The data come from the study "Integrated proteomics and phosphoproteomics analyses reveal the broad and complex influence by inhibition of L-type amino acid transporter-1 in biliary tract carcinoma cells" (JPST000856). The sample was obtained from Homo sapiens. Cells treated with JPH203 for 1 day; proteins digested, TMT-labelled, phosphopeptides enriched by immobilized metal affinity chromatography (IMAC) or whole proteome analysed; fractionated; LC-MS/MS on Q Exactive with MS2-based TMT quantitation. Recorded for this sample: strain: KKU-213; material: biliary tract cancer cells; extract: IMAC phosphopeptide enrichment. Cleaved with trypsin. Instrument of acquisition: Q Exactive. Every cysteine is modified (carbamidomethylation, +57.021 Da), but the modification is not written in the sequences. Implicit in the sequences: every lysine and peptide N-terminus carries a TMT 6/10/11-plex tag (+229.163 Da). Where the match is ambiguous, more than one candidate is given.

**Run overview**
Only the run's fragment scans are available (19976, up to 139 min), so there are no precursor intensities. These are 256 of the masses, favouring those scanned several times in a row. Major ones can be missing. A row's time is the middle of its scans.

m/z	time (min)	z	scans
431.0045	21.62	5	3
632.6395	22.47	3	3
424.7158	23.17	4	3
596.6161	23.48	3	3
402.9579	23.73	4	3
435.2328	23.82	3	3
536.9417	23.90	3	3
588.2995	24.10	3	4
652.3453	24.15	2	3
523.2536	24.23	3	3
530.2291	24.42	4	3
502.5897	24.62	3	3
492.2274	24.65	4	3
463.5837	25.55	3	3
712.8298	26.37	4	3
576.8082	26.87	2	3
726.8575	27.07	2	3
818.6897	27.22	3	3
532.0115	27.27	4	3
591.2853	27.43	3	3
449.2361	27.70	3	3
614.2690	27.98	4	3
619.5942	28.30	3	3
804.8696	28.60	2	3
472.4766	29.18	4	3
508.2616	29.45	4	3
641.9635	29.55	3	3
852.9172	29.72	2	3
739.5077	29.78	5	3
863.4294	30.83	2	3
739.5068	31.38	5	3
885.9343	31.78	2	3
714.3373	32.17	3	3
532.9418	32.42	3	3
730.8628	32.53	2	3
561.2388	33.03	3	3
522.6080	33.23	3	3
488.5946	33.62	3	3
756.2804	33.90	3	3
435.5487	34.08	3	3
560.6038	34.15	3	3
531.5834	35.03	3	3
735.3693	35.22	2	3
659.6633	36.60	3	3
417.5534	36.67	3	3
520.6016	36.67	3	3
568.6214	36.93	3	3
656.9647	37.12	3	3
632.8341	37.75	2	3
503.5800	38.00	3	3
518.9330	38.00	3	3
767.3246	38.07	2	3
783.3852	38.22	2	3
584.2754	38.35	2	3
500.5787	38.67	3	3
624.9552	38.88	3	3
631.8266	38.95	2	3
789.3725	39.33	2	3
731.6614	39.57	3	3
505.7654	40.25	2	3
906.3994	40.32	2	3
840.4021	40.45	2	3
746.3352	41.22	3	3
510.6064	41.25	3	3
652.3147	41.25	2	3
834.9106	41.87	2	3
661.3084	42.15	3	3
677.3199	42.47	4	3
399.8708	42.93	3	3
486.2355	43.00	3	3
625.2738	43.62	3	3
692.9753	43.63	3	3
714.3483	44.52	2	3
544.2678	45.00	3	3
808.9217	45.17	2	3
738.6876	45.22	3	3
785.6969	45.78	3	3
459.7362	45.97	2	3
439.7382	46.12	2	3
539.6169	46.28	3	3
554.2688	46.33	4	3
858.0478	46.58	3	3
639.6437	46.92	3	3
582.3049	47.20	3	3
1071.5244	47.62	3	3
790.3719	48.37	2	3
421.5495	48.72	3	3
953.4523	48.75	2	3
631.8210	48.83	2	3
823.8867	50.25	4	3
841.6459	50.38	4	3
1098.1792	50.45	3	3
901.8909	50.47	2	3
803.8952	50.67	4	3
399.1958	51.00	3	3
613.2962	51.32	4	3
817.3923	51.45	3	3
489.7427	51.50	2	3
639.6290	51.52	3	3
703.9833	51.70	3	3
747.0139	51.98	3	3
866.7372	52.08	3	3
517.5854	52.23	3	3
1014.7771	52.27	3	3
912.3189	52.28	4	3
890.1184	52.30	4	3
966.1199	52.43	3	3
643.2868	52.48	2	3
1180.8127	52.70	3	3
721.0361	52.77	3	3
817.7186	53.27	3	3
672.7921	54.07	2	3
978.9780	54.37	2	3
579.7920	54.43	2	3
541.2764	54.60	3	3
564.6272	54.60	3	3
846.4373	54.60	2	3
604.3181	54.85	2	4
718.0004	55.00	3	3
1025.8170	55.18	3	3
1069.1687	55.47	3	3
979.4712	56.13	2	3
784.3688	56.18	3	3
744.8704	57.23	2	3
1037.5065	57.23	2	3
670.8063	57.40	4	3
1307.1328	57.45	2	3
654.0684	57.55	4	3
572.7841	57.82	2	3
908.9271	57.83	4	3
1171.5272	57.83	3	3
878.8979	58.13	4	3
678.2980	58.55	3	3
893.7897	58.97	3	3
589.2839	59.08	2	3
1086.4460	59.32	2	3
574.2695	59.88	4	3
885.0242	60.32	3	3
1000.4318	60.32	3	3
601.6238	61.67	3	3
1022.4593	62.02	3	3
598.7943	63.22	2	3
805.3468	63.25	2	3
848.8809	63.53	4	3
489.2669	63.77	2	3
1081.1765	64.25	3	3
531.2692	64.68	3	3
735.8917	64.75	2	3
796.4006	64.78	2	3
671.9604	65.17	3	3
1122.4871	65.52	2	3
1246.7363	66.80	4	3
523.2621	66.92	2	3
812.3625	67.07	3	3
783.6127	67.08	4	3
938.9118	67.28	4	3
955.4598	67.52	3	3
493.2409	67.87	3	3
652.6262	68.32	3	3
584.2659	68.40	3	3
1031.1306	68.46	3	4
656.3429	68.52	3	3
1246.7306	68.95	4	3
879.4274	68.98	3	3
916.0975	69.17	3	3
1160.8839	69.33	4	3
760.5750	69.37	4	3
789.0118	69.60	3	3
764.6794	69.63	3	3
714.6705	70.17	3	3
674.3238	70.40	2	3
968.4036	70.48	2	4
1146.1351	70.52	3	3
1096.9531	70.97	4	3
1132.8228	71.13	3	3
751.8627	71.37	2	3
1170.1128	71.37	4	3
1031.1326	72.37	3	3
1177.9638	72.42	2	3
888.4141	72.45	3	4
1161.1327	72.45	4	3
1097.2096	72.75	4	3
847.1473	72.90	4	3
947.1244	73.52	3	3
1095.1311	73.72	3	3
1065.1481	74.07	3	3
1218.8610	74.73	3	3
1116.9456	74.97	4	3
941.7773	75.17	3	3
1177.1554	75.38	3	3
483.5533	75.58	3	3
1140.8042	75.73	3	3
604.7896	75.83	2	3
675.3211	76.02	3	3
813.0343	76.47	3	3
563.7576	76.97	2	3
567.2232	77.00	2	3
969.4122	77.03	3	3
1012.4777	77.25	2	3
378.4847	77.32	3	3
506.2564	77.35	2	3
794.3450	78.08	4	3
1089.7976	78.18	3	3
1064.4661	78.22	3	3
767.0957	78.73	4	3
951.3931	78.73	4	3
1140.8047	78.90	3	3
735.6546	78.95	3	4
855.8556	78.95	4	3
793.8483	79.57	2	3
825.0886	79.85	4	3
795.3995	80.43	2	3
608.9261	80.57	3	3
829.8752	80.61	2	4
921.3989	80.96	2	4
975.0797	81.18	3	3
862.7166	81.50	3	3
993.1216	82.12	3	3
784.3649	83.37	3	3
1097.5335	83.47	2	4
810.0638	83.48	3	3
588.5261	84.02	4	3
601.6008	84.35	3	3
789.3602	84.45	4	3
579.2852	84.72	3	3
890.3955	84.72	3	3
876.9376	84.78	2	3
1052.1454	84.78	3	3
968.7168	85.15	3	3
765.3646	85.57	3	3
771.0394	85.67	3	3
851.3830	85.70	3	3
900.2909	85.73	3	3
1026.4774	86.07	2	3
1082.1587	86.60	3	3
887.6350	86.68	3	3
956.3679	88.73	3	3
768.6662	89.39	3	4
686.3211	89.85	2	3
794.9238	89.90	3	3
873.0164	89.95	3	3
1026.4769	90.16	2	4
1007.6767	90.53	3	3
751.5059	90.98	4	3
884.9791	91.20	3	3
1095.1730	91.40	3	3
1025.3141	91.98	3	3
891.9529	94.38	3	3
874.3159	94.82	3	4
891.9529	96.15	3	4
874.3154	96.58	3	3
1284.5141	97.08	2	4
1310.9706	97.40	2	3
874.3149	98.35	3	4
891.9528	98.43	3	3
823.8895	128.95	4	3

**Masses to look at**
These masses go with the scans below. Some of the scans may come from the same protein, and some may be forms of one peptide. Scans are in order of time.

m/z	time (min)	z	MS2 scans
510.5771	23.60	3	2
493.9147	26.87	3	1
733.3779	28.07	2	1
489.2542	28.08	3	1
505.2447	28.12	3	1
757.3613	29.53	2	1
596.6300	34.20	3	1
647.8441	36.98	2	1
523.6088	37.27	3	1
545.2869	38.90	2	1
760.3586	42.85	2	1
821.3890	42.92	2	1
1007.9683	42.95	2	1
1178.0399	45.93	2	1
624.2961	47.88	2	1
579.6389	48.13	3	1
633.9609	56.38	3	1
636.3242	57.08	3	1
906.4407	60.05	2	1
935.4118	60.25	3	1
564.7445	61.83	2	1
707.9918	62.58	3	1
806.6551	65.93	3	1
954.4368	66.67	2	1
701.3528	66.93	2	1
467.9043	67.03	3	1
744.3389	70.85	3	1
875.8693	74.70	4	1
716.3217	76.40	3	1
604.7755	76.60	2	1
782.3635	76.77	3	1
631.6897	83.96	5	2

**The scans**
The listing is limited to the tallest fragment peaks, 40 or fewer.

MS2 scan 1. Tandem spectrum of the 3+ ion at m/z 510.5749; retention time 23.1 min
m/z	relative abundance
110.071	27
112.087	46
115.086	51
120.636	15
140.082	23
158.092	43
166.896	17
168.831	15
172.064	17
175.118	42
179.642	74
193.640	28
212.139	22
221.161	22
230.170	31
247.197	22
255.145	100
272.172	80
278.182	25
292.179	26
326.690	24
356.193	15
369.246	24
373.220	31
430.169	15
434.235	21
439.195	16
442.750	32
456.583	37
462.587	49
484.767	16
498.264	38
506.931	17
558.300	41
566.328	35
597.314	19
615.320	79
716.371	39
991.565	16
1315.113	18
Peptide call: RM[Oxidation]NS[Phospho]TGGQTPR (good) or RM[Oxidation]NST[Phospho]GGQTPR (speculative)
The peaks do not settle the modification site.
Assignments (top candidate): R-NH3 immonium at 112.087; y1-NH3 at 158.092; y1 at 175.118; b1 2+ at 193.640; whole tag at 230.170; y2-NH3 at 255.145; y2 at 272.172; y3-NH3 at 356.193; y3 at 373.220; y5 at 558.300; y6-H2O at 597.314; y6 at 615.320; y7 at 716.371

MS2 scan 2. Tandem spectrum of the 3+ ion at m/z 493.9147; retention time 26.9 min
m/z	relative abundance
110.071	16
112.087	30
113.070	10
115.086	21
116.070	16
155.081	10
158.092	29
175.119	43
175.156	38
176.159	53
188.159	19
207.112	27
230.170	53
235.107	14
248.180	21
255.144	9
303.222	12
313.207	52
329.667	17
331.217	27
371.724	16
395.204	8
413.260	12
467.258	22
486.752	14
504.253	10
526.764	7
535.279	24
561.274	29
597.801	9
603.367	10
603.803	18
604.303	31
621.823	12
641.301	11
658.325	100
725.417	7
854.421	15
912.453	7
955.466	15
Peptide call: T[Phospho]PTGRPGGGGGTR (firm)
Assignments: R-NH3 immonium at 112.087; y1-NH3 at 158.092; y1 at 175.119; whole tag at 230.170; y8 2+ at 329.667; y11 2+ at 486.752; y6 at 504.253; y12-NH3 2+ at 526.764; y12 2+ at 535.279; y7 at 561.274; y8-NH3 at 641.301; y8 at 658.325; y10-NH3 at 854.421; y11-NH3 at 955.466

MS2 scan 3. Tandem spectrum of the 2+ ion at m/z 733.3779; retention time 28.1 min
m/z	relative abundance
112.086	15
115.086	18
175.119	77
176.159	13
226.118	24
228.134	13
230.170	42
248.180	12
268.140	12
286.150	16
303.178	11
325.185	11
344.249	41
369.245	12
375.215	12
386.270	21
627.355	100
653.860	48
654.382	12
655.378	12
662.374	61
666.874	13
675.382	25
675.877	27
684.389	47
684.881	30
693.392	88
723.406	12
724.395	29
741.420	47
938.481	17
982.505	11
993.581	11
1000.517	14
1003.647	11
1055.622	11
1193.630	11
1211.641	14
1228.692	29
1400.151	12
Peptide call: RNATS[Phospho]PQVQR (good)
Assignments: R-NH3 immonium at 112.086; y1 at 175.119; whole tag at 230.170; y2-NH3 at 286.150; y2 at 303.178; int(PQV) at 325.185; b1 at 386.270; y5 at 627.355; b4-H2O at 654.382; b4-NH3 at 655.378; parent-H3PO4 2+ at 684.389; b5-H3PO4 at 741.420; y9-H3PO4 at 982.505

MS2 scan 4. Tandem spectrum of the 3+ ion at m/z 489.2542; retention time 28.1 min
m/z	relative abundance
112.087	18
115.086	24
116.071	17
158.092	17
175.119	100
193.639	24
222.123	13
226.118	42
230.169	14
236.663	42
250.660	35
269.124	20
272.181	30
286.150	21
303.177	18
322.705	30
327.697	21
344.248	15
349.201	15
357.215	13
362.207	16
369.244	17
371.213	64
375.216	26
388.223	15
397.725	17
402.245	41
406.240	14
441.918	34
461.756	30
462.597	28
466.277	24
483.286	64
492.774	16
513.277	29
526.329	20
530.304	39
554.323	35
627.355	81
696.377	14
Same neutral mass as scan 3, at another charge and at about the same time. The peaks in common include scan 3's y1, y2 and y5.
Peptide call: RNATS[Phospho]PQVQR (fair) or RNAT[Phospho]SPQVQR (speculative)
The peaks do not settle the modification site.
Assignments (top candidate): R-NH3 immonium at 112.087; y1-NH3 at 158.092; y1 at 175.119; b1 2+ at 193.639; int(PQ) at 226.118; whole tag at 230.169; b2 2+ at 250.660; y2-NH3 at 286.150; y2 at 303.177; b4-H2O 2+ at 327.697; b5-H3PO4 2+ at 371.213; y3 at 402.245; b2-NH3 at 483.286; y4-NH3 at 513.277; y4 at 530.304; b3-NH3 at 554.323; y5 at 627.355; y6-H3PO4 at 696.377

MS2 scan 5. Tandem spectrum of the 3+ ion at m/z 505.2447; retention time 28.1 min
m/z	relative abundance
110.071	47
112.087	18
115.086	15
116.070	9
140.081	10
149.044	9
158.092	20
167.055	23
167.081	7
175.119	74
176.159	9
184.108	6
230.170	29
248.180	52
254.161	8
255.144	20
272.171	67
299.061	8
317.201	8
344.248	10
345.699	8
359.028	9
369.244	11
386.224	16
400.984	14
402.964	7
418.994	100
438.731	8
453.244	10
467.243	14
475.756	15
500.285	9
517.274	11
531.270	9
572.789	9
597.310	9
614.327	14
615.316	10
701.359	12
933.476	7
Peptide call: RMNSTGGQT[Phospho]PR (firm)
Assignments: R-NH3 immonium at 112.087; y1-NH3 at 158.092; y1 at 175.119; whole tag at 230.170; y2-H2O at 254.161; y2-NH3 at 255.144; y2 at 272.171; b6 2+ at 438.731; b7 2+ at 467.243; b2-NH3 at 500.285; b8 2+ at 531.270; b9-H3PO4 2+ at 572.789; y6-H3PO4 at 597.310; b3-NH3 at 614.327; b4-NH3 at 701.359; b7 at 933.476

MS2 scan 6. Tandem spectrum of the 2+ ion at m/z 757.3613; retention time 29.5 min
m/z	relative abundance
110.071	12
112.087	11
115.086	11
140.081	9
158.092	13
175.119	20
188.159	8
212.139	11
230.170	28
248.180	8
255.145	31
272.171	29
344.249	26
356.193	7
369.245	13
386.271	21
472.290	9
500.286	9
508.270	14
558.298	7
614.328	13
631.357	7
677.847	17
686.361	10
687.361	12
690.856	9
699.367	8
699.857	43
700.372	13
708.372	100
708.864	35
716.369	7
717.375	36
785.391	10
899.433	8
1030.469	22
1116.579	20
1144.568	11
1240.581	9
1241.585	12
Relative to scan 1, this peptide measures about 15.99 Da lighter. Recurring here: scan 1's y1, y2, y5 and y7.
Peptide call: RMNS[Phospho]TGGQTPR (firm)
Assignments: R-NH3 immonium at 112.087; y1-NH3 at 158.092; y1 at 175.119; whole tag at 230.170; y2-NH3 at 255.145; y2 at 272.171; y3-NH3 at 356.193; b1 at 386.271; b2-NH3 at 500.286; y5 at 558.298; b3-NH3 at 614.328; b3 at 631.357; b4-H3PO4 at 700.372; parent-H3PO4 2+ at 708.372; y7 at 716.369; y8-H3PO4 at 785.391; y9-H3PO4 at 899.433; y10-H3PO4 at 1030.469; b9-H3PO4 at 1144.568

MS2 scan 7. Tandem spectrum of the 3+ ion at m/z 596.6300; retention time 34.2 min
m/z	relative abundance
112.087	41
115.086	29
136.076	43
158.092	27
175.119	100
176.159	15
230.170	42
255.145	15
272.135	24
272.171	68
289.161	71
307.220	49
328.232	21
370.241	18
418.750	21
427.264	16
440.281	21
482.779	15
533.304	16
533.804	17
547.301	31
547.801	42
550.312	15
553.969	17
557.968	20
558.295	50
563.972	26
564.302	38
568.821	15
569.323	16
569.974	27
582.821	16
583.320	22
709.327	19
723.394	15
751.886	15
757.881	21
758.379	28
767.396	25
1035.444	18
Peptide call: LRRES[Phospho]QYQENR (firm)
Assignments: R-NH3 immonium at 112.087; Y immonium at 136.076; y1-NH3 at 158.092; y1 at 175.119; whole tag at 230.170; y2-NH3 at 272.135; y2 at 289.161; b3 2+ at 328.232; b5-H3PO4 2+ at 427.264; parent-H3PO4 3+ at 563.972; parent-H3PO4 3+ isotope at 564.302; y5 at 709.327; y8-H3PO4 at 1035.444

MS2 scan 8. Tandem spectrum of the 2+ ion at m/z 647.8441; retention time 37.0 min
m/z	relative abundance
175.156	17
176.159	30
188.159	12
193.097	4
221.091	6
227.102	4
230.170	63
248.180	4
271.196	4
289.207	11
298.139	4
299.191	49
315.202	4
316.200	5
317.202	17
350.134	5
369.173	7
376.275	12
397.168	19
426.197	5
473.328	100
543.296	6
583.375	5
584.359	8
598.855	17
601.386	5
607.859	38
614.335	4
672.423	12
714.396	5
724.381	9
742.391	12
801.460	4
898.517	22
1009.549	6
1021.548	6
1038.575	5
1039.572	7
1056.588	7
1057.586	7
Peptide call: S[Phospho]PEAQPK (firm)
Assignments: whole tag at 230.170; int(PEA) at 298.139; a1 at 369.173; y1 at 376.275; b1 at 397.168; int(PEAQ) at 426.197; y2 at 473.328; y3-H2O at 583.375; y3-NH3 at 584.359; parent-H3PO4 2+ at 598.855; y3 at 601.386; y4 at 672.423; b5-H3PO4 at 724.381; y5 at 801.460; y6 at 898.517

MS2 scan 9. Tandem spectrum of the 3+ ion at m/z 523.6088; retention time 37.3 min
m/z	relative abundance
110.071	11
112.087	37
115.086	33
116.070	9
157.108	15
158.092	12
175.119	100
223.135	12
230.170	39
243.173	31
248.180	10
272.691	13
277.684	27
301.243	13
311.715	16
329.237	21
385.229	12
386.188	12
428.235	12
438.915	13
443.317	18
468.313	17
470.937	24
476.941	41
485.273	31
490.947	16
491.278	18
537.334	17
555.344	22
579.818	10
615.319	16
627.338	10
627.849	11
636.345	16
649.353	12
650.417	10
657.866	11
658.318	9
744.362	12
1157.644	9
Peptide call: VRS[Phospho]LETENRR (good)
Assignments: R-NH3 immonium at 112.087; y1-H2O at 157.108; y1-NH3 at 158.092; y1 at 175.119; y3 2+ at 223.135; whole tag at 230.170; b2 2+ at 243.173; b3-H3PO4 2+ at 277.684; a1 at 301.243; b1 at 329.237; y3-NH3 at 428.235; b2-NH3 at 468.313; parent-H3PO4 3+ at 490.947; parent-H3PO4 3+ isotope at 491.278; y5-NH3 at 658.318

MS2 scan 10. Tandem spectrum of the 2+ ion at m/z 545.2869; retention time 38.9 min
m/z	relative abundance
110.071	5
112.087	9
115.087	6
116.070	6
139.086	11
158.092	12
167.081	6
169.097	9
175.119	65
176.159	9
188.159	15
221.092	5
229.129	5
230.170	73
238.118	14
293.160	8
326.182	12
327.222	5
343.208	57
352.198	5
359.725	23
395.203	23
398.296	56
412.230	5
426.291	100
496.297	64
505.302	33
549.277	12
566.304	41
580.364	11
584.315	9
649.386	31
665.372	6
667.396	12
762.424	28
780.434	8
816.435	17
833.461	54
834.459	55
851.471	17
Peptide call: PVPGS[Phospho]PAR (firm)
Assignments: R-NH3 immonium at 112.087; y1-NH3 at 158.092; int(PA) at 169.097; y1 at 175.119; y2-NH3 at 229.129; whole tag at 230.170; y3-NH3 at 326.182; b1 at 327.222; y3 at 343.208; a2 at 398.296; y4-H3PO4 at 412.230; b2 at 426.291; parent-H3PO4 2+ at 496.297; y6-H3PO4 at 566.304; b4 at 580.364; b5-H3PO4 at 649.386; y7-H3PO4 at 665.372

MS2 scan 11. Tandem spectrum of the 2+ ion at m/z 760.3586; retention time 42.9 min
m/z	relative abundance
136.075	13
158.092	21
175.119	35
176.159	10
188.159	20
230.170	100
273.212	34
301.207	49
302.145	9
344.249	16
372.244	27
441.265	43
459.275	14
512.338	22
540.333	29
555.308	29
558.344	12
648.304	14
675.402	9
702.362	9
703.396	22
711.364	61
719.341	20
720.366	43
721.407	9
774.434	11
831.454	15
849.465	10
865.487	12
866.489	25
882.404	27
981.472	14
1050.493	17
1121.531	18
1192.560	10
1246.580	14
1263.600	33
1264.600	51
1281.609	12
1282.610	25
Peptide call: AAS[Phospho]VYAGAGGSGSR (firm)
Assignments: Y immonium at 136.075; y1-NH3 at 158.092; y1 at 175.119; whole tag at 230.170; a1 at 273.212; b1 at 301.207; y3-NH3 at 302.145; a2 at 344.249; b2 at 372.244; b3-H3PO4 at 441.265; b4-H3PO4 at 540.333; y8 at 648.304; b5-H3PO4 at 703.396; parent-H3PO4 2+ at 711.364; y9 at 719.341; b6-H3PO4 at 774.434; b7-H3PO4 at 831.454; y10 at 882.404; y11 at 981.472; y12-H3PO4 at 1050.493; y13-H3PO4 at 1121.531

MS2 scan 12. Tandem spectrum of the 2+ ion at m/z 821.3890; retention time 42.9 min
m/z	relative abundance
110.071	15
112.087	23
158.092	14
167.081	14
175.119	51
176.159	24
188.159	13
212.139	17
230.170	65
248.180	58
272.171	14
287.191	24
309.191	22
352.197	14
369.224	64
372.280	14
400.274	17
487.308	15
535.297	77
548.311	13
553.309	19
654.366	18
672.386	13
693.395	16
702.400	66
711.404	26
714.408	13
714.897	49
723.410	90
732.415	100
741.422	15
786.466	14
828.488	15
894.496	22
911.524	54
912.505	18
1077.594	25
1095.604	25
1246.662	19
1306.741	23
Peptide call: GLSGQRT[Phospho]PS[Phospho]PPR (firm)
Assignments: R-NH3 immonium at 112.087; y1-NH3 at 158.092; y1 at 175.119; whole tag at 230.170; y2 at 272.171; b1 at 287.191; y3-NH3 at 352.197; y3 at 369.224; a2 at 372.280; b2 at 400.274; b3 at 487.308; y5-H3PO4 at 535.297; b5 at 672.386; b6 at 828.488; b7-H3PO4 at 911.524

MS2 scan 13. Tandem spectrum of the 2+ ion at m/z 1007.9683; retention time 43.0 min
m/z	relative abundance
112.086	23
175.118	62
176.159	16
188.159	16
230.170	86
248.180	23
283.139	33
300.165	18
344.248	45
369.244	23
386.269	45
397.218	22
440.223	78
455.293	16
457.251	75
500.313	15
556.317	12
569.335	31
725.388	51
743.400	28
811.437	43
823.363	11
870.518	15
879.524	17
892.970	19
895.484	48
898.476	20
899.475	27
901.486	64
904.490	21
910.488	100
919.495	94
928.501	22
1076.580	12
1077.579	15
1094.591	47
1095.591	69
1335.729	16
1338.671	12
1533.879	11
Peptide call: RNS[Phospho]SS[Phospho]PVSPASVPGQR (fair) or RNSS[Phospho]S[Phospho]PVSPASVPGQR (speculative)
The peaks do not settle the modification site.
Assignments (top candidate): R-NH3 immonium at 112.086; y1 at 175.118; whole tag at 230.170; int(PGQ) at 283.139; b1 at 386.269; y8-H2O 2+ at 397.218; y4-NH3 at 440.223; y4 at 457.251; b2 at 500.313; y5 at 556.317; b3-H3PO4 at 569.335; y8 at 811.437; b5-H3PO4 at 823.363; y9 at 898.476; y11-H2O at 1076.580; y11-H2O isotope at 1077.579; y11 at 1094.591

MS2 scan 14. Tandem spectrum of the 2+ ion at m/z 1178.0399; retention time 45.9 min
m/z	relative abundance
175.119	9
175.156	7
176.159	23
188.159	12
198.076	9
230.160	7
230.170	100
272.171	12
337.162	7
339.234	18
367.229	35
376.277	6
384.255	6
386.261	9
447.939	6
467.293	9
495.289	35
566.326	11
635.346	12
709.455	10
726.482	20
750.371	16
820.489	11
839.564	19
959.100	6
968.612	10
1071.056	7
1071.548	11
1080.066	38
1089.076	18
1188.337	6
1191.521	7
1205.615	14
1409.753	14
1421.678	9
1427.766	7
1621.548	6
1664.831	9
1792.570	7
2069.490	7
Peptide call: HQAS[Phospho]DS[Phospho]ENEELPKPR (firm)
Assignments: y1 at 175.119; whole tag at 230.170; y2 at 272.171; a1 at 339.234; b1 at 367.229; a2 at 467.293; b2 at 495.289; b3 at 566.326; b4-H3PO4 at 635.346; y4-NH3 at 709.455; y4 at 726.482; b5-H3PO4 at 750.371; y5 at 839.564; y6 at 968.612; y10-H3PO4 at 1409.753

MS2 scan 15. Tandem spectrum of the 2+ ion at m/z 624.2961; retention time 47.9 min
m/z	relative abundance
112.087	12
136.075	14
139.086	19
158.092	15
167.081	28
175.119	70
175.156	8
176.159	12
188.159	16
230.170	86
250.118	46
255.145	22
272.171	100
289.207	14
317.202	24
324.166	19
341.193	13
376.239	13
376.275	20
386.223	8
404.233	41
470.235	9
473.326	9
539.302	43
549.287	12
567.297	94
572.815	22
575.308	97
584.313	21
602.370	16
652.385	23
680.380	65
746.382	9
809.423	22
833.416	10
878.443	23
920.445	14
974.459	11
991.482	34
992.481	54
Peptide call: SSYLES[Phospho]PR (firm)
Assignments: R-NH3 immonium at 112.087; Y immonium at 136.075; y1-NH3 at 158.092; y1 at 175.119; whole tag at 230.170; y2-NH3 at 255.145; y2 at 272.171; a1 at 289.207; b1 at 317.202; y3-H3PO4 at 341.193; a2 at 376.239; b2-H2O at 386.223; b2 at 404.233; y4-H3PO4 at 470.235; a3 at 539.302; b3-H2O at 549.287; b3 at 567.297; parent-H3PO4 2+ at 575.308; a4 at 652.385; b4 at 680.380; y6-H3PO4 at 746.382; b5 at 809.423; y7-H3PO4 at 833.416; b6-H3PO4 at 878.443

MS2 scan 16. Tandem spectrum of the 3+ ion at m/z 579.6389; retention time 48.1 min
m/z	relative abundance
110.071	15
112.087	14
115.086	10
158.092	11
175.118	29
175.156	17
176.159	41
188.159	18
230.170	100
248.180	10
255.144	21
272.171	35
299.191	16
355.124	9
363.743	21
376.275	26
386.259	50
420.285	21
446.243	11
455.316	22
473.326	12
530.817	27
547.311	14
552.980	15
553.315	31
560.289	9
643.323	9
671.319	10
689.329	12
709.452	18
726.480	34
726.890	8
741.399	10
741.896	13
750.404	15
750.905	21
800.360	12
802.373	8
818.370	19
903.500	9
Against scan 14, the neutral mass is about 618.17 Da lighter. Recurring here: that scan's y1, y2 and y4.
Peptide call: S[Phospho]ENEELPKPR (firm)
Assignments: R-NH3 immonium at 112.087; y1-NH3 at 158.092; y1 at 175.118; whole tag at 230.170; y2-NH3 at 255.144; y2 at 272.171; y4 2+ at 363.743; y5 2+ at 420.285; b4-H3PO4 at 671.319; y4-NH3 at 709.452; y4 at 726.480; b5-H3PO4 at 800.360

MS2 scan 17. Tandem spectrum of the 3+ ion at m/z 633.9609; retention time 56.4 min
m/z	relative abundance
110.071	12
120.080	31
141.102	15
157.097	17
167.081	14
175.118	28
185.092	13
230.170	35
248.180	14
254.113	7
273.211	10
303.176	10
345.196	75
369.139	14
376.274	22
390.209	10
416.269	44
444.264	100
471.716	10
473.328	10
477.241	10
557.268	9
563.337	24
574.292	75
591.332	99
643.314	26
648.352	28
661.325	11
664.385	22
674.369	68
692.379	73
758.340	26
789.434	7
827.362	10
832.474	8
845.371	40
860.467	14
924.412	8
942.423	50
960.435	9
Peptide call: DVFTPAPSDS[Phospho]PSSQR (good) or DVFTPAPS[Phospho]DSPSSQR (speculative)
The peaks do not settle the modification site.
Assignments (top candidate): F immonium at 120.080; int(PS-CO) at 157.097; int(PS-H2O) at 167.081; y1 at 175.118; int(PS) at 185.092; whole tag at 230.170; y2 at 303.176; b1 at 345.196; y3 at 390.209; a2 at 416.269; b2 at 444.264; y9-H3PO4 2+ at 471.716; y4 at 477.241; y5-NH3 at 557.268; a3 at 563.337; y5 at 574.292; b3 at 591.332; y6-H3PO4 at 643.314; a4 at 664.385; b4-H2O at 674.369; b4 at 692.379; y7-H3PO4 at 758.340; b5 at 789.434; a6 at 832.474; y8-H3PO4 at 845.371; b6 at 860.467; y9-H3PO4 at 942.423

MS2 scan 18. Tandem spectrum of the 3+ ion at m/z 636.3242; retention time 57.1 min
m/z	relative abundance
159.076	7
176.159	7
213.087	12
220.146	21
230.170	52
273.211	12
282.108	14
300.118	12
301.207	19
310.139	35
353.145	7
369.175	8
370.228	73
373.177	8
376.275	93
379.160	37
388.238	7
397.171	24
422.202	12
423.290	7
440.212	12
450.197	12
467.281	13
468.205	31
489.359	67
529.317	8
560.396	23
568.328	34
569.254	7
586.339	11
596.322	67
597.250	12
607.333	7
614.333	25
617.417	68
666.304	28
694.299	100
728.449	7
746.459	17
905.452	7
Peptide call: AS[Phospho]PEPPDSAEGALK (firm)
Assignments: int(SA) at 159.076; int(PD) at 213.087; whole tag at 230.170; a1 at 273.211; int(PDS-H2O) at 282.108; int(PDS) at 300.118; b1 at 301.207; int(PPD) at 310.139; b2-H3PO4 at 370.228; y1 at 376.275; int(PPDS) at 397.171; a2 at 440.212; b2-H2O at 450.197; b3-H3PO4 at 467.281; b2 at 468.205; y2 at 489.359; y3 at 560.396; b4-H3PO4 at 596.322; int(PPDSAE) at 597.250; y10 2+ at 607.333; y4 at 617.417; a4 at 666.304; b4 at 694.299; y5-H2O at 728.449; y5 at 746.459; b7-H3PO4 at 905.452

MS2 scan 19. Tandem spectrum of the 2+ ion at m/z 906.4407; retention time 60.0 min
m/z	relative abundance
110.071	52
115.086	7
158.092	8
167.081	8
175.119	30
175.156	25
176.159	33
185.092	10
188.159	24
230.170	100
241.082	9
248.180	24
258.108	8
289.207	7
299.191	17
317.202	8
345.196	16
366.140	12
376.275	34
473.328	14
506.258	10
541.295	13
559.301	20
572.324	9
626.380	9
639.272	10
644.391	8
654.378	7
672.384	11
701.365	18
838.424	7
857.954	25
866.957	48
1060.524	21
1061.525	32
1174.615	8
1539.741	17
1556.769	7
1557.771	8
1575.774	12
Peptide call: S[Phospho]GGQLPSLQEETTR (fair) or SGGQLPS[Phospho]LQEETTR (speculative)
The peaks do not settle the modification site.
Assignments (top candidate): y1-NH3 at 158.092; y1 at 175.119; whole tag at 230.170; y4 at 506.258; b4-H3PO4 at 541.295; b4 at 639.272; b5-H3PO4 at 654.378; y9 at 1060.524

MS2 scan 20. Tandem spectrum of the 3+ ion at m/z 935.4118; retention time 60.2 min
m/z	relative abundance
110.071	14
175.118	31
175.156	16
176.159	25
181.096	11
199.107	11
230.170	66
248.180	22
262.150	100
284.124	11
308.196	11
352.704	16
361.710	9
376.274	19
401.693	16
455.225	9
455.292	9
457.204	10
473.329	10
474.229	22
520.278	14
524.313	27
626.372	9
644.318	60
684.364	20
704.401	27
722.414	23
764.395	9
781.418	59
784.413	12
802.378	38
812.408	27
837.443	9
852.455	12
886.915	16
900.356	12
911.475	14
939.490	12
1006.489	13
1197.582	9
Peptide call: S[Phospho]RS[Phospho]PT[Phospho]PPSSAGLGSNSAPPIPDSR (tentative) or S[Phospho]RS[Phospho]PTPPSS[Phospho]AGLGSNSAPPIPDSR (speculative) or S[Phospho]RS[Phospho]PTPPS[Phospho]SAGLGSNSAPPIPDSR (speculative)
The peaks do not settle the modification site.
Assignments (top candidate): y1 at 175.118; whole tag at 230.170; y2 at 262.150; int(PPI) at 308.196; b2-H3PO4 at 455.292; y4-NH3 at 457.204; y4 at 474.229; int(PPIPD) at 520.278; y6 at 684.364; y7-NH3 at 764.395; y7 at 781.418; y8 at 852.455; b5-H3PO4 at 900.356; y9 at 939.490; y12 at 1197.582

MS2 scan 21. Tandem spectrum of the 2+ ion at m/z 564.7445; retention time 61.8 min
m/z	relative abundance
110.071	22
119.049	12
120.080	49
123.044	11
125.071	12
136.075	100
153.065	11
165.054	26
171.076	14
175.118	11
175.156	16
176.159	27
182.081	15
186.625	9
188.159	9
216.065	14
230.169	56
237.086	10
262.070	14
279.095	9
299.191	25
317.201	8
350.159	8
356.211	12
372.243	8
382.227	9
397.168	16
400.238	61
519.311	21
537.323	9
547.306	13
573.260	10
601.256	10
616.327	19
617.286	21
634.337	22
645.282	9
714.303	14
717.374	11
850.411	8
Peptide call: ST[Phospho]FSTNY (good) or S[Phospho]TFSTNY (speculative)
The peaks do not settle the modification site.
Assignments (top candidate): F immonium at 120.080; Y immonium at 136.075; y1 at 182.081; whole tag at 230.169; y2-NH3 at 279.095; b1 at 317.201; y3 at 397.168; b2-H3PO4 at 400.238; b3-H3PO4 at 547.306; a3 at 617.286; b4-H3PO4 at 634.337; b3 at 645.282; b4-H2O at 714.303

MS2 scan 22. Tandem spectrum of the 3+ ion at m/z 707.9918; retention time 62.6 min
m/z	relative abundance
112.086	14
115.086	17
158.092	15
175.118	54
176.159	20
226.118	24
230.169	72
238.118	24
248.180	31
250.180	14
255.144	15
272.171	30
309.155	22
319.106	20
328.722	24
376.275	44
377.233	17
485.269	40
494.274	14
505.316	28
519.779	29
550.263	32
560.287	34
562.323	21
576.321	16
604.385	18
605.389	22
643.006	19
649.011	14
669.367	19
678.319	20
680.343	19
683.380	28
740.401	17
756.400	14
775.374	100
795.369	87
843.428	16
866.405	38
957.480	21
Peptide call: SFSEDAVTDSSGS[Phospho]GTLPR (tentative) or SFSEDAVTDSSGSGT[Phospho]LPR (speculative)
The peaks do not settle the modification site.
Assignments (top candidate): R-NH3 immonium at 112.086; y1-NH3 at 158.092; y1 at 175.118; whole tag at 230.169; y2-NH3 at 255.144; y2 at 272.171; y7-H3PO4 at 669.367; b4 at 680.343; y8-H3PO4 at 756.400; b5 at 795.369; y9-H3PO4 at 843.428; b6 at 866.405

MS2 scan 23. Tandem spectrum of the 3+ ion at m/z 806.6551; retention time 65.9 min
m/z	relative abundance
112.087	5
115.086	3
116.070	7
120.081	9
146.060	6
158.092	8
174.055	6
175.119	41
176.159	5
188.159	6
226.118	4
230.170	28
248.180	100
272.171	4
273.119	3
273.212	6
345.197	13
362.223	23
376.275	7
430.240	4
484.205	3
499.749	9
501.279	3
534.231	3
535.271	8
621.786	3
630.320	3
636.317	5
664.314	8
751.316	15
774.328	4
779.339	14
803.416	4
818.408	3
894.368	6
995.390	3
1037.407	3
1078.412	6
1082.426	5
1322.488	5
Peptide call: unidentified

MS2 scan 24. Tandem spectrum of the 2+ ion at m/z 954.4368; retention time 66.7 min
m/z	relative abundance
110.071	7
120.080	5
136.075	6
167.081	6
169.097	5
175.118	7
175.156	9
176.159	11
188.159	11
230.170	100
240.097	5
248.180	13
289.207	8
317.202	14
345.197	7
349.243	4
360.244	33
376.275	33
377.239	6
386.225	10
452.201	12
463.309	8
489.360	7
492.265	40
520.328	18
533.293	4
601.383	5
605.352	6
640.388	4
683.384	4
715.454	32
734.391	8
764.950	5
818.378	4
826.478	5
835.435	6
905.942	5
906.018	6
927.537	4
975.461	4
Peptide call: FDIEGS[Phospho]DEADGSK (firm)
Assignments: F immonium at 120.080; whole tag at 230.170; a1 at 349.243; y1 at 376.275; b1 at 377.239; y2 at 463.309; b2 at 492.265; y3 at 520.328; b3 at 605.352; b4 at 734.391; y6 at 835.435; b7-H3PO4 at 975.461

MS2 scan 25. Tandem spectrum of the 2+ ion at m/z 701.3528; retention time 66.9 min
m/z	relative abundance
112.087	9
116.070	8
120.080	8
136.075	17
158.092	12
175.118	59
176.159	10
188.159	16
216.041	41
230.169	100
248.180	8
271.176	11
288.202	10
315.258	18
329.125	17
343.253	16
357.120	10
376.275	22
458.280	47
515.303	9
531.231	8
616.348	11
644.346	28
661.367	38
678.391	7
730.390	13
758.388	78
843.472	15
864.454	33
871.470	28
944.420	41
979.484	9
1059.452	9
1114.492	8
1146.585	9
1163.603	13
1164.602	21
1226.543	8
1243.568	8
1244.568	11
Peptide call: LDGENIY[Phospho]IR (firm)
Assignments: R-NH3 immonium at 112.087; Y immonium at 136.075; y1-NH3 at 158.092; y1 at 175.118; Y(ph) immonium at 216.041; whole tag at 230.169; y2-NH3 at 271.176; y2 at 288.202; a1 at 315.258; int(IY[Phospho]-CO) at 329.125; b1 at 343.253; int(IY[Phospho]) at 357.120; b2 at 458.280; b3 at 515.303; y3 at 531.231; a4 at 616.348; b4 at 644.346; a5 at 730.390; b5 at 758.388; a6 at 843.472; b6 at 871.470; y7 at 944.420; y8 at 1059.452; b7 at 1114.492

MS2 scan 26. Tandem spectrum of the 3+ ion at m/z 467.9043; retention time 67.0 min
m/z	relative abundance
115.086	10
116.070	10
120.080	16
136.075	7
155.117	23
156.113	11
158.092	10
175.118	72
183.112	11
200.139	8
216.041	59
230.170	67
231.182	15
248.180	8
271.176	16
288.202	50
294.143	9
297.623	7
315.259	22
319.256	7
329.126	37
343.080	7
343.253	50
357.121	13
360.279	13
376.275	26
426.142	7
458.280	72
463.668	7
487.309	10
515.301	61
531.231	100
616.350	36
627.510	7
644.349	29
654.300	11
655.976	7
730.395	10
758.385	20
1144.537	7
The same neutral mass as scan 25, in a different charge state and at about the same time. Recurring here: that scan's b1, b2, b3, b4, b5, y1, y2 and y3.
Peptide call: LDGENIY[Phospho]IR (firm)
Assignments: Y immonium at 136.075; y1-NH3 at 158.092; y1 at 175.118; Y(ph) immonium at 216.041; whole tag at 230.170; y2-NH3 at 271.176; y2 at 288.202; a1 at 315.259; int(IY[Phospho]-CO) at 329.126; b1 at 343.253; int(IY[Phospho]) at 357.121; b2 at 458.280; a3 at 487.309; b3 at 515.301; y3 at 531.231; a4 at 616.350; b4 at 644.349; a5 at 730.395; b5 at 758.385

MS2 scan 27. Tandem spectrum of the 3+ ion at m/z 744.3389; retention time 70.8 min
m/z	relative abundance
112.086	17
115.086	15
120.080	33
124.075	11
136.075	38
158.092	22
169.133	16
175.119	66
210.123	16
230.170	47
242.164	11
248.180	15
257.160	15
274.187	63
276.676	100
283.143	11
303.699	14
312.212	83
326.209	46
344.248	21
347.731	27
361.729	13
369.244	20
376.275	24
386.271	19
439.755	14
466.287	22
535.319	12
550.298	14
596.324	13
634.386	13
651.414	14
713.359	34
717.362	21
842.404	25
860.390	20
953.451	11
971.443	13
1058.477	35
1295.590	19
Peptide call: RPS[Phospho]VASS[Phospho]VSEEYFEVR (tentative) or RPS[Phospho]VAS[Phospho]SVSEEYFEVR (tentative)
The peaks do not settle the modification site.
Assignments (top candidate): R-NH3 immonium at 112.086; F immonium at 120.080; Y immonium at 136.075; y1-NH3 at 158.092; y1 at 175.119; whole tag at 230.170; b2 2+ at 242.164; y2-NH3 at 257.160; y2 at 274.187; b3-H3PO4 2+ at 276.676; b4-H3PO4 2+ at 326.209; b5-H3PO4 2+ at 361.729; b1 at 386.271; y4 at 550.298; b4-H3PO4 at 651.414; y5 at 713.359; y6 at 842.404; y7 at 971.443; y8 at 1058.477

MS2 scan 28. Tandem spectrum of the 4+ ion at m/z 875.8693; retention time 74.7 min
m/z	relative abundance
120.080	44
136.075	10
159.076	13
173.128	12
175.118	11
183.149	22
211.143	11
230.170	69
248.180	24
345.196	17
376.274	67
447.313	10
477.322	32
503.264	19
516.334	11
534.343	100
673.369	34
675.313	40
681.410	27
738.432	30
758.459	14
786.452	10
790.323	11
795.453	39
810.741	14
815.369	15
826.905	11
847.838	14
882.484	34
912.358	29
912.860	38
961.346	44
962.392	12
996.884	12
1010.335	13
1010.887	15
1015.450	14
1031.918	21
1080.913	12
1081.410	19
Peptide call: DSQDAS[Phospho]AEQS[Phospho]DHDDEVASLASASGGFGTK (good)
Assignments: F immonium at 120.080; int(AS) at 159.076; whole tag at 230.170; b1 at 345.196; y1 at 376.274; y2 at 477.322; y3-H2O at 516.334; y3 at 534.343; b4 at 675.313; y4 at 681.410; y5 at 738.432; y6 at 795.453; b6-H3PO4 at 815.369; y7 at 882.484; b15-H3PO4 2+ at 961.346; b15 2+ at 1010.335; b16-H3PO4 2+ at 1010.887; b8-H3PO4 at 1015.450

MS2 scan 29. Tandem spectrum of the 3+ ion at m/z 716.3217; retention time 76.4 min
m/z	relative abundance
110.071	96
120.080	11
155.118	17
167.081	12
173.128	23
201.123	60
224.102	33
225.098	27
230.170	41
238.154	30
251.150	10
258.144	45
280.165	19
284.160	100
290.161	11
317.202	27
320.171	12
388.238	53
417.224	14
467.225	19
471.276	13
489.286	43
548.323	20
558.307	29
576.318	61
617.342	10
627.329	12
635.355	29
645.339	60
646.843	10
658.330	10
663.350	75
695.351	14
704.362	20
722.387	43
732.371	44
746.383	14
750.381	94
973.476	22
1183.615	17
Peptide call: SATSSSPGS[Phospho]PLHSLETS[Phospho]L (fair) or SATSSSPGS[Phospho]PLHSLET[Phospho]SL (speculative) or SATSSSPGS[Phospho]PLHS[Phospho]LETSL (speculative)
The peaks do not settle the modification site.
Assignments (top candidate): H immonium at 110.071; y2-H3PO4 at 201.123; int(HS) at 225.098; whole tag at 230.170; int(LH) at 251.150; b1 at 317.202; b2 at 388.238; int(HSLE) at 467.225; b3-H2O at 471.276; b3 at 489.286; a4 at 548.323; b4-H2O at 558.307; b4 at 576.318; a5 at 635.355; b5-H2O at 645.339; b5 at 663.350; b13-H3PO4 2+ at 704.362; a6 at 722.387; b6-H2O at 732.371; b6 at 750.381; b9-H3PO4 at 973.476; b11-H3PO4 at 1183.615

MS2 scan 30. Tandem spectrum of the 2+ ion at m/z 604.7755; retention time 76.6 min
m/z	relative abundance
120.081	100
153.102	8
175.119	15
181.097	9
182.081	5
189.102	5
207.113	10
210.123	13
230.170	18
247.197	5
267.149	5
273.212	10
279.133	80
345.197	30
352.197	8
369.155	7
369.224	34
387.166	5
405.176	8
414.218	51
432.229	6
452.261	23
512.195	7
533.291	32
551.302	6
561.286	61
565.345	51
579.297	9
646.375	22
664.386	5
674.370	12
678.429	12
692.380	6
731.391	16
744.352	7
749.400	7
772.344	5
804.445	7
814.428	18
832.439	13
Peptide call: DSFIGT[Phospho]PY (good) or DS[Phospho]FIGTPY (speculative)
The peaks do not settle the modification site.
Assignments (top candidate): F immonium at 120.081; y1 at 182.081; whole tag at 230.170; y2 at 279.133; b1 at 345.197; b2-H2O at 414.218; b2 at 432.229; a3 at 551.302; b3-H2O at 561.286; b3 at 579.297; a4 at 664.386; b4-H2O at 674.370; b4 at 692.380; b5-H2O at 731.391; b5 at 749.400; b6-H3PO4 at 832.439

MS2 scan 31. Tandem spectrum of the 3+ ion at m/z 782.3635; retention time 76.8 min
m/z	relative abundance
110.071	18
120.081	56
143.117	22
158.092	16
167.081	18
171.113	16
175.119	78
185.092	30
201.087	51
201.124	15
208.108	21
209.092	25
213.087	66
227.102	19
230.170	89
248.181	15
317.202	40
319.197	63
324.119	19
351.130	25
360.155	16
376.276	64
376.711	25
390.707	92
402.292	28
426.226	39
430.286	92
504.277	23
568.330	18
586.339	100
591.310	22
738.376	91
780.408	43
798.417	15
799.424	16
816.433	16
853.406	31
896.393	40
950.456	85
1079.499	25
Peptide call: SLSS[Phospho]PDAEAVEPDFSSIER (fair) or SLS[Phospho]SPDAEAVEPDFSSIER (speculative)
The peaks do not settle the modification site.
Assignments (top candidate): F immonium at 120.081; int(AV-CO) at 143.117; y1-NH3 at 158.092; int(AV) at 171.113; y1 at 175.119; int(PD-CO) at 185.092; int(AE) at 201.087; int(LS) at 201.124; int(EP-H2O) at 209.092; int(PD) at 213.087; int(EP) at 227.102; whole tag at 230.170; b1 at 317.202; int(PDF) at 360.155; a2 at 402.292; b2 at 430.286; y4 at 504.277; b4-H3PO4 at 586.339; y5 at 591.310; y6 at 738.376; b6-H3PO4 at 798.417; y7 at 853.406; b6 at 896.393; y8 at 950.456; y9 at 1079.499

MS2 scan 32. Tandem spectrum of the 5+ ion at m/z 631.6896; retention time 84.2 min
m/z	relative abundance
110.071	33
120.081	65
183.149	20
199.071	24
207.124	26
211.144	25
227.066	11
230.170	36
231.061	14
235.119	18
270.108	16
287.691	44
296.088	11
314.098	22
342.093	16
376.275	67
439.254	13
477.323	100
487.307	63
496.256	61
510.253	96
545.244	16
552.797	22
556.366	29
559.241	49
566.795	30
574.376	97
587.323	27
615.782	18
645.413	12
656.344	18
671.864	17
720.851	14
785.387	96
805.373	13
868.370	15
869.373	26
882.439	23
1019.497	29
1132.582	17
Peptide call: IEDS[Phospho]EPHIPLIDDT[Phospho]DAEDDAPTK (firm)
Assignments: H immonium at 110.071; int(IP-CO) at 183.149; int(PH-CO) at 207.124; int(IP) at 211.144; whole tag at 230.170; int(DD) at 231.061; int(PH) at 235.119; y3 2+ at 287.691; y1 at 376.275; int(PLID) at 439.254; y2 at 477.323; b7-H3PO4 2+ at 510.253; y3-H2O at 556.366; b7 2+ at 559.241; b8-H3PO4 2+ at 566.795; y3 at 574.376; b3 at 587.323; b8 2+ at 615.782; y4 at 645.413; b4-H3PO4 at 656.344; b10-H3PO4 2+ at 671.864; b10 2+ at 720.851; b5-H3PO4 at 785.387; b6-H3PO4 at 882.439; b8-H3PO4 at 1132.582

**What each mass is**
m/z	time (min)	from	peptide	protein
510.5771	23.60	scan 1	RM[Oxidation]NS[Phospho]TGGQTPR (site uncertain)	IWS1
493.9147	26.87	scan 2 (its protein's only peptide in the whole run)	T[Phospho]PTGRPGGGGGTR	SRF (rests on one peptide)
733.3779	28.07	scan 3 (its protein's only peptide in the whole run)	RNATS[Phospho]PQVQR	STK3 (rests on one peptide)
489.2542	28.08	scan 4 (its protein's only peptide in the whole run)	RNATS[Phospho]PQVQR (site uncertain)	STK3 (rests on one peptide)
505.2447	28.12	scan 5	RMNSTGGQT[Phospho]PR	IWS1
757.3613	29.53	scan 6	RMNS[Phospho]TGGQTPR	IWS1
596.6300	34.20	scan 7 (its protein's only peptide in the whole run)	LRRES[Phospho]QYQENR	LRCH3 (rests on one peptide)
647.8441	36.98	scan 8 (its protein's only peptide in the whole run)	S[Phospho]PEAQPK	ADAR (rests on one peptide)
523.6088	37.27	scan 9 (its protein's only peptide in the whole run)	VRS[Phospho]LETENRR	KRT18 (or a close relative) (rests on one peptide)
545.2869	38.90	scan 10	PVPGS[Phospho]PAR	CROCC
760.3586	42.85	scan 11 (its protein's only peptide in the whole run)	AAS[Phospho]VYAGAGGSGSR	KRT18 (or a close relative) (rests on one peptide)
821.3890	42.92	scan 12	GLSGQRT[Phospho]PS[Phospho]PPR	CROCC
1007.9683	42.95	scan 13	RNS[Phospho]SS[Phospho]PVSPASVPGQR (site uncertain)	IRF2BPL
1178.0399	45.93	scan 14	HQAS[Phospho]DS[Phospho]ENEELPKPR	IWS1
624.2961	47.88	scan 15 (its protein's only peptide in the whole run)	SSYLES[Phospho]PR	YLPM1 (rests on one peptide)
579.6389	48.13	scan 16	S[Phospho]ENEELPKPR	IWS1
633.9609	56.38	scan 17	DVFTPAPSDS[Phospho]PSSQR (site uncertain)	SLC9A1
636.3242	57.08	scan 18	AS[Phospho]PEPPDSAEGALK	IRF2BPL
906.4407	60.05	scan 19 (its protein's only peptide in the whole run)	S[Phospho]GGQLPSLQEETTR (site uncertain)	FAM171A1 (rests on one peptide)
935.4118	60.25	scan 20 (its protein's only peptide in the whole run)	S[Phospho]RS[Phospho]PT[Phospho]PPSSAGLGSNSAPPIPDSR (uncertain)	CHERP, if the peptide is right (rests on one peptide)
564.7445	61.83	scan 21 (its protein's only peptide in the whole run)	ST[Phospho]FSTNY (site uncertain)	KRT18 (or a close relative) (rests on one peptide)
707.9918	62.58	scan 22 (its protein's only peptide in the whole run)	SFSEDAVTDSSGS[Phospho]GTLPR (site uncertain)	INF2 (rests on one peptide)
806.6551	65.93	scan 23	unlabelled	-
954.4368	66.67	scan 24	FDIEGS[Phospho]DEADGSK	RB1
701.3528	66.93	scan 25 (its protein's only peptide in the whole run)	LDGENIY[Phospho]IR	EPB41 (rests on one peptide)
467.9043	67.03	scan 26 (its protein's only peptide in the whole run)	LDGENIY[Phospho]IR	EPB41 (rests on one peptide)
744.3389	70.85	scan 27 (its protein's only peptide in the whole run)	RPS[Phospho]VASS[Phospho]VSEEYFEVR (site uncertain)	FAM83G (rests on one peptide)
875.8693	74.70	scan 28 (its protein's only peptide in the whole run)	DSQDAS[Phospho]AEQS[Phospho]DHDDEVASLASASGGFGTK	EDC4 (rests on one peptide)
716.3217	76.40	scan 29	SATSSSPGS[Phospho]PLHSLETS[Phospho]L (site uncertain)	ATP2B1 (or a close relative)
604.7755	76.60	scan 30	DSFIGT[Phospho]PY (site uncertain)	STK10 (or a close relative)
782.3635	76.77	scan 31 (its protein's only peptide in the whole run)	SLSS[Phospho]PDAEAVEPDFSSIER (site uncertain)	INF2 (rests on one peptide)
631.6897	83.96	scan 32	IEDS[Phospho]EPHIPLIDDT[Phospho]DAEDDAPTK	ATP2B1

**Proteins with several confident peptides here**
- Scans 1, 5, 6, 14 and 16: 3 peptides of Protein IWS1 homolog (IWS1, Q96ST2). These scans cover residues 232-246 and 717-727 of its 819 residues.
- Scans 9, 11 and 21: 3 peptides of Keratin, type I cytoskeletal 18 (KRT18, P05783). These scans cover residues 7-13, 32-45 and 98-107 of its 430 residues.
- Scans 10 and 12: 2 peptides of Rootletin (CROCC, Q5TZA2). These scans cover residues 486-497 and 1456-1463 of its 2017 residues.
- Scans 13 and 18: 2 peptides of Probable E3 ubiquitin-protein ligase IRF2BPL (IRF2BPL, Q9H1B7). These scans cover residues 546-559 and 655-670 of its 796 residues.
- Scans 22 and 31: 2 peptides of Inverted formin-2 (INF2, Q27J81). These scans cover residues 586-604 and 1192-1209 of its 1249 residues.
- Scans 29 and 32: 2 peptides of Plasma membrane calcium-transporting ATPase 1 (ATP2B1, P20020). These scans cover residues 1152-1174 and 1203-1220 of its 1220 residues. 1 of the peptides could also come from a close relative.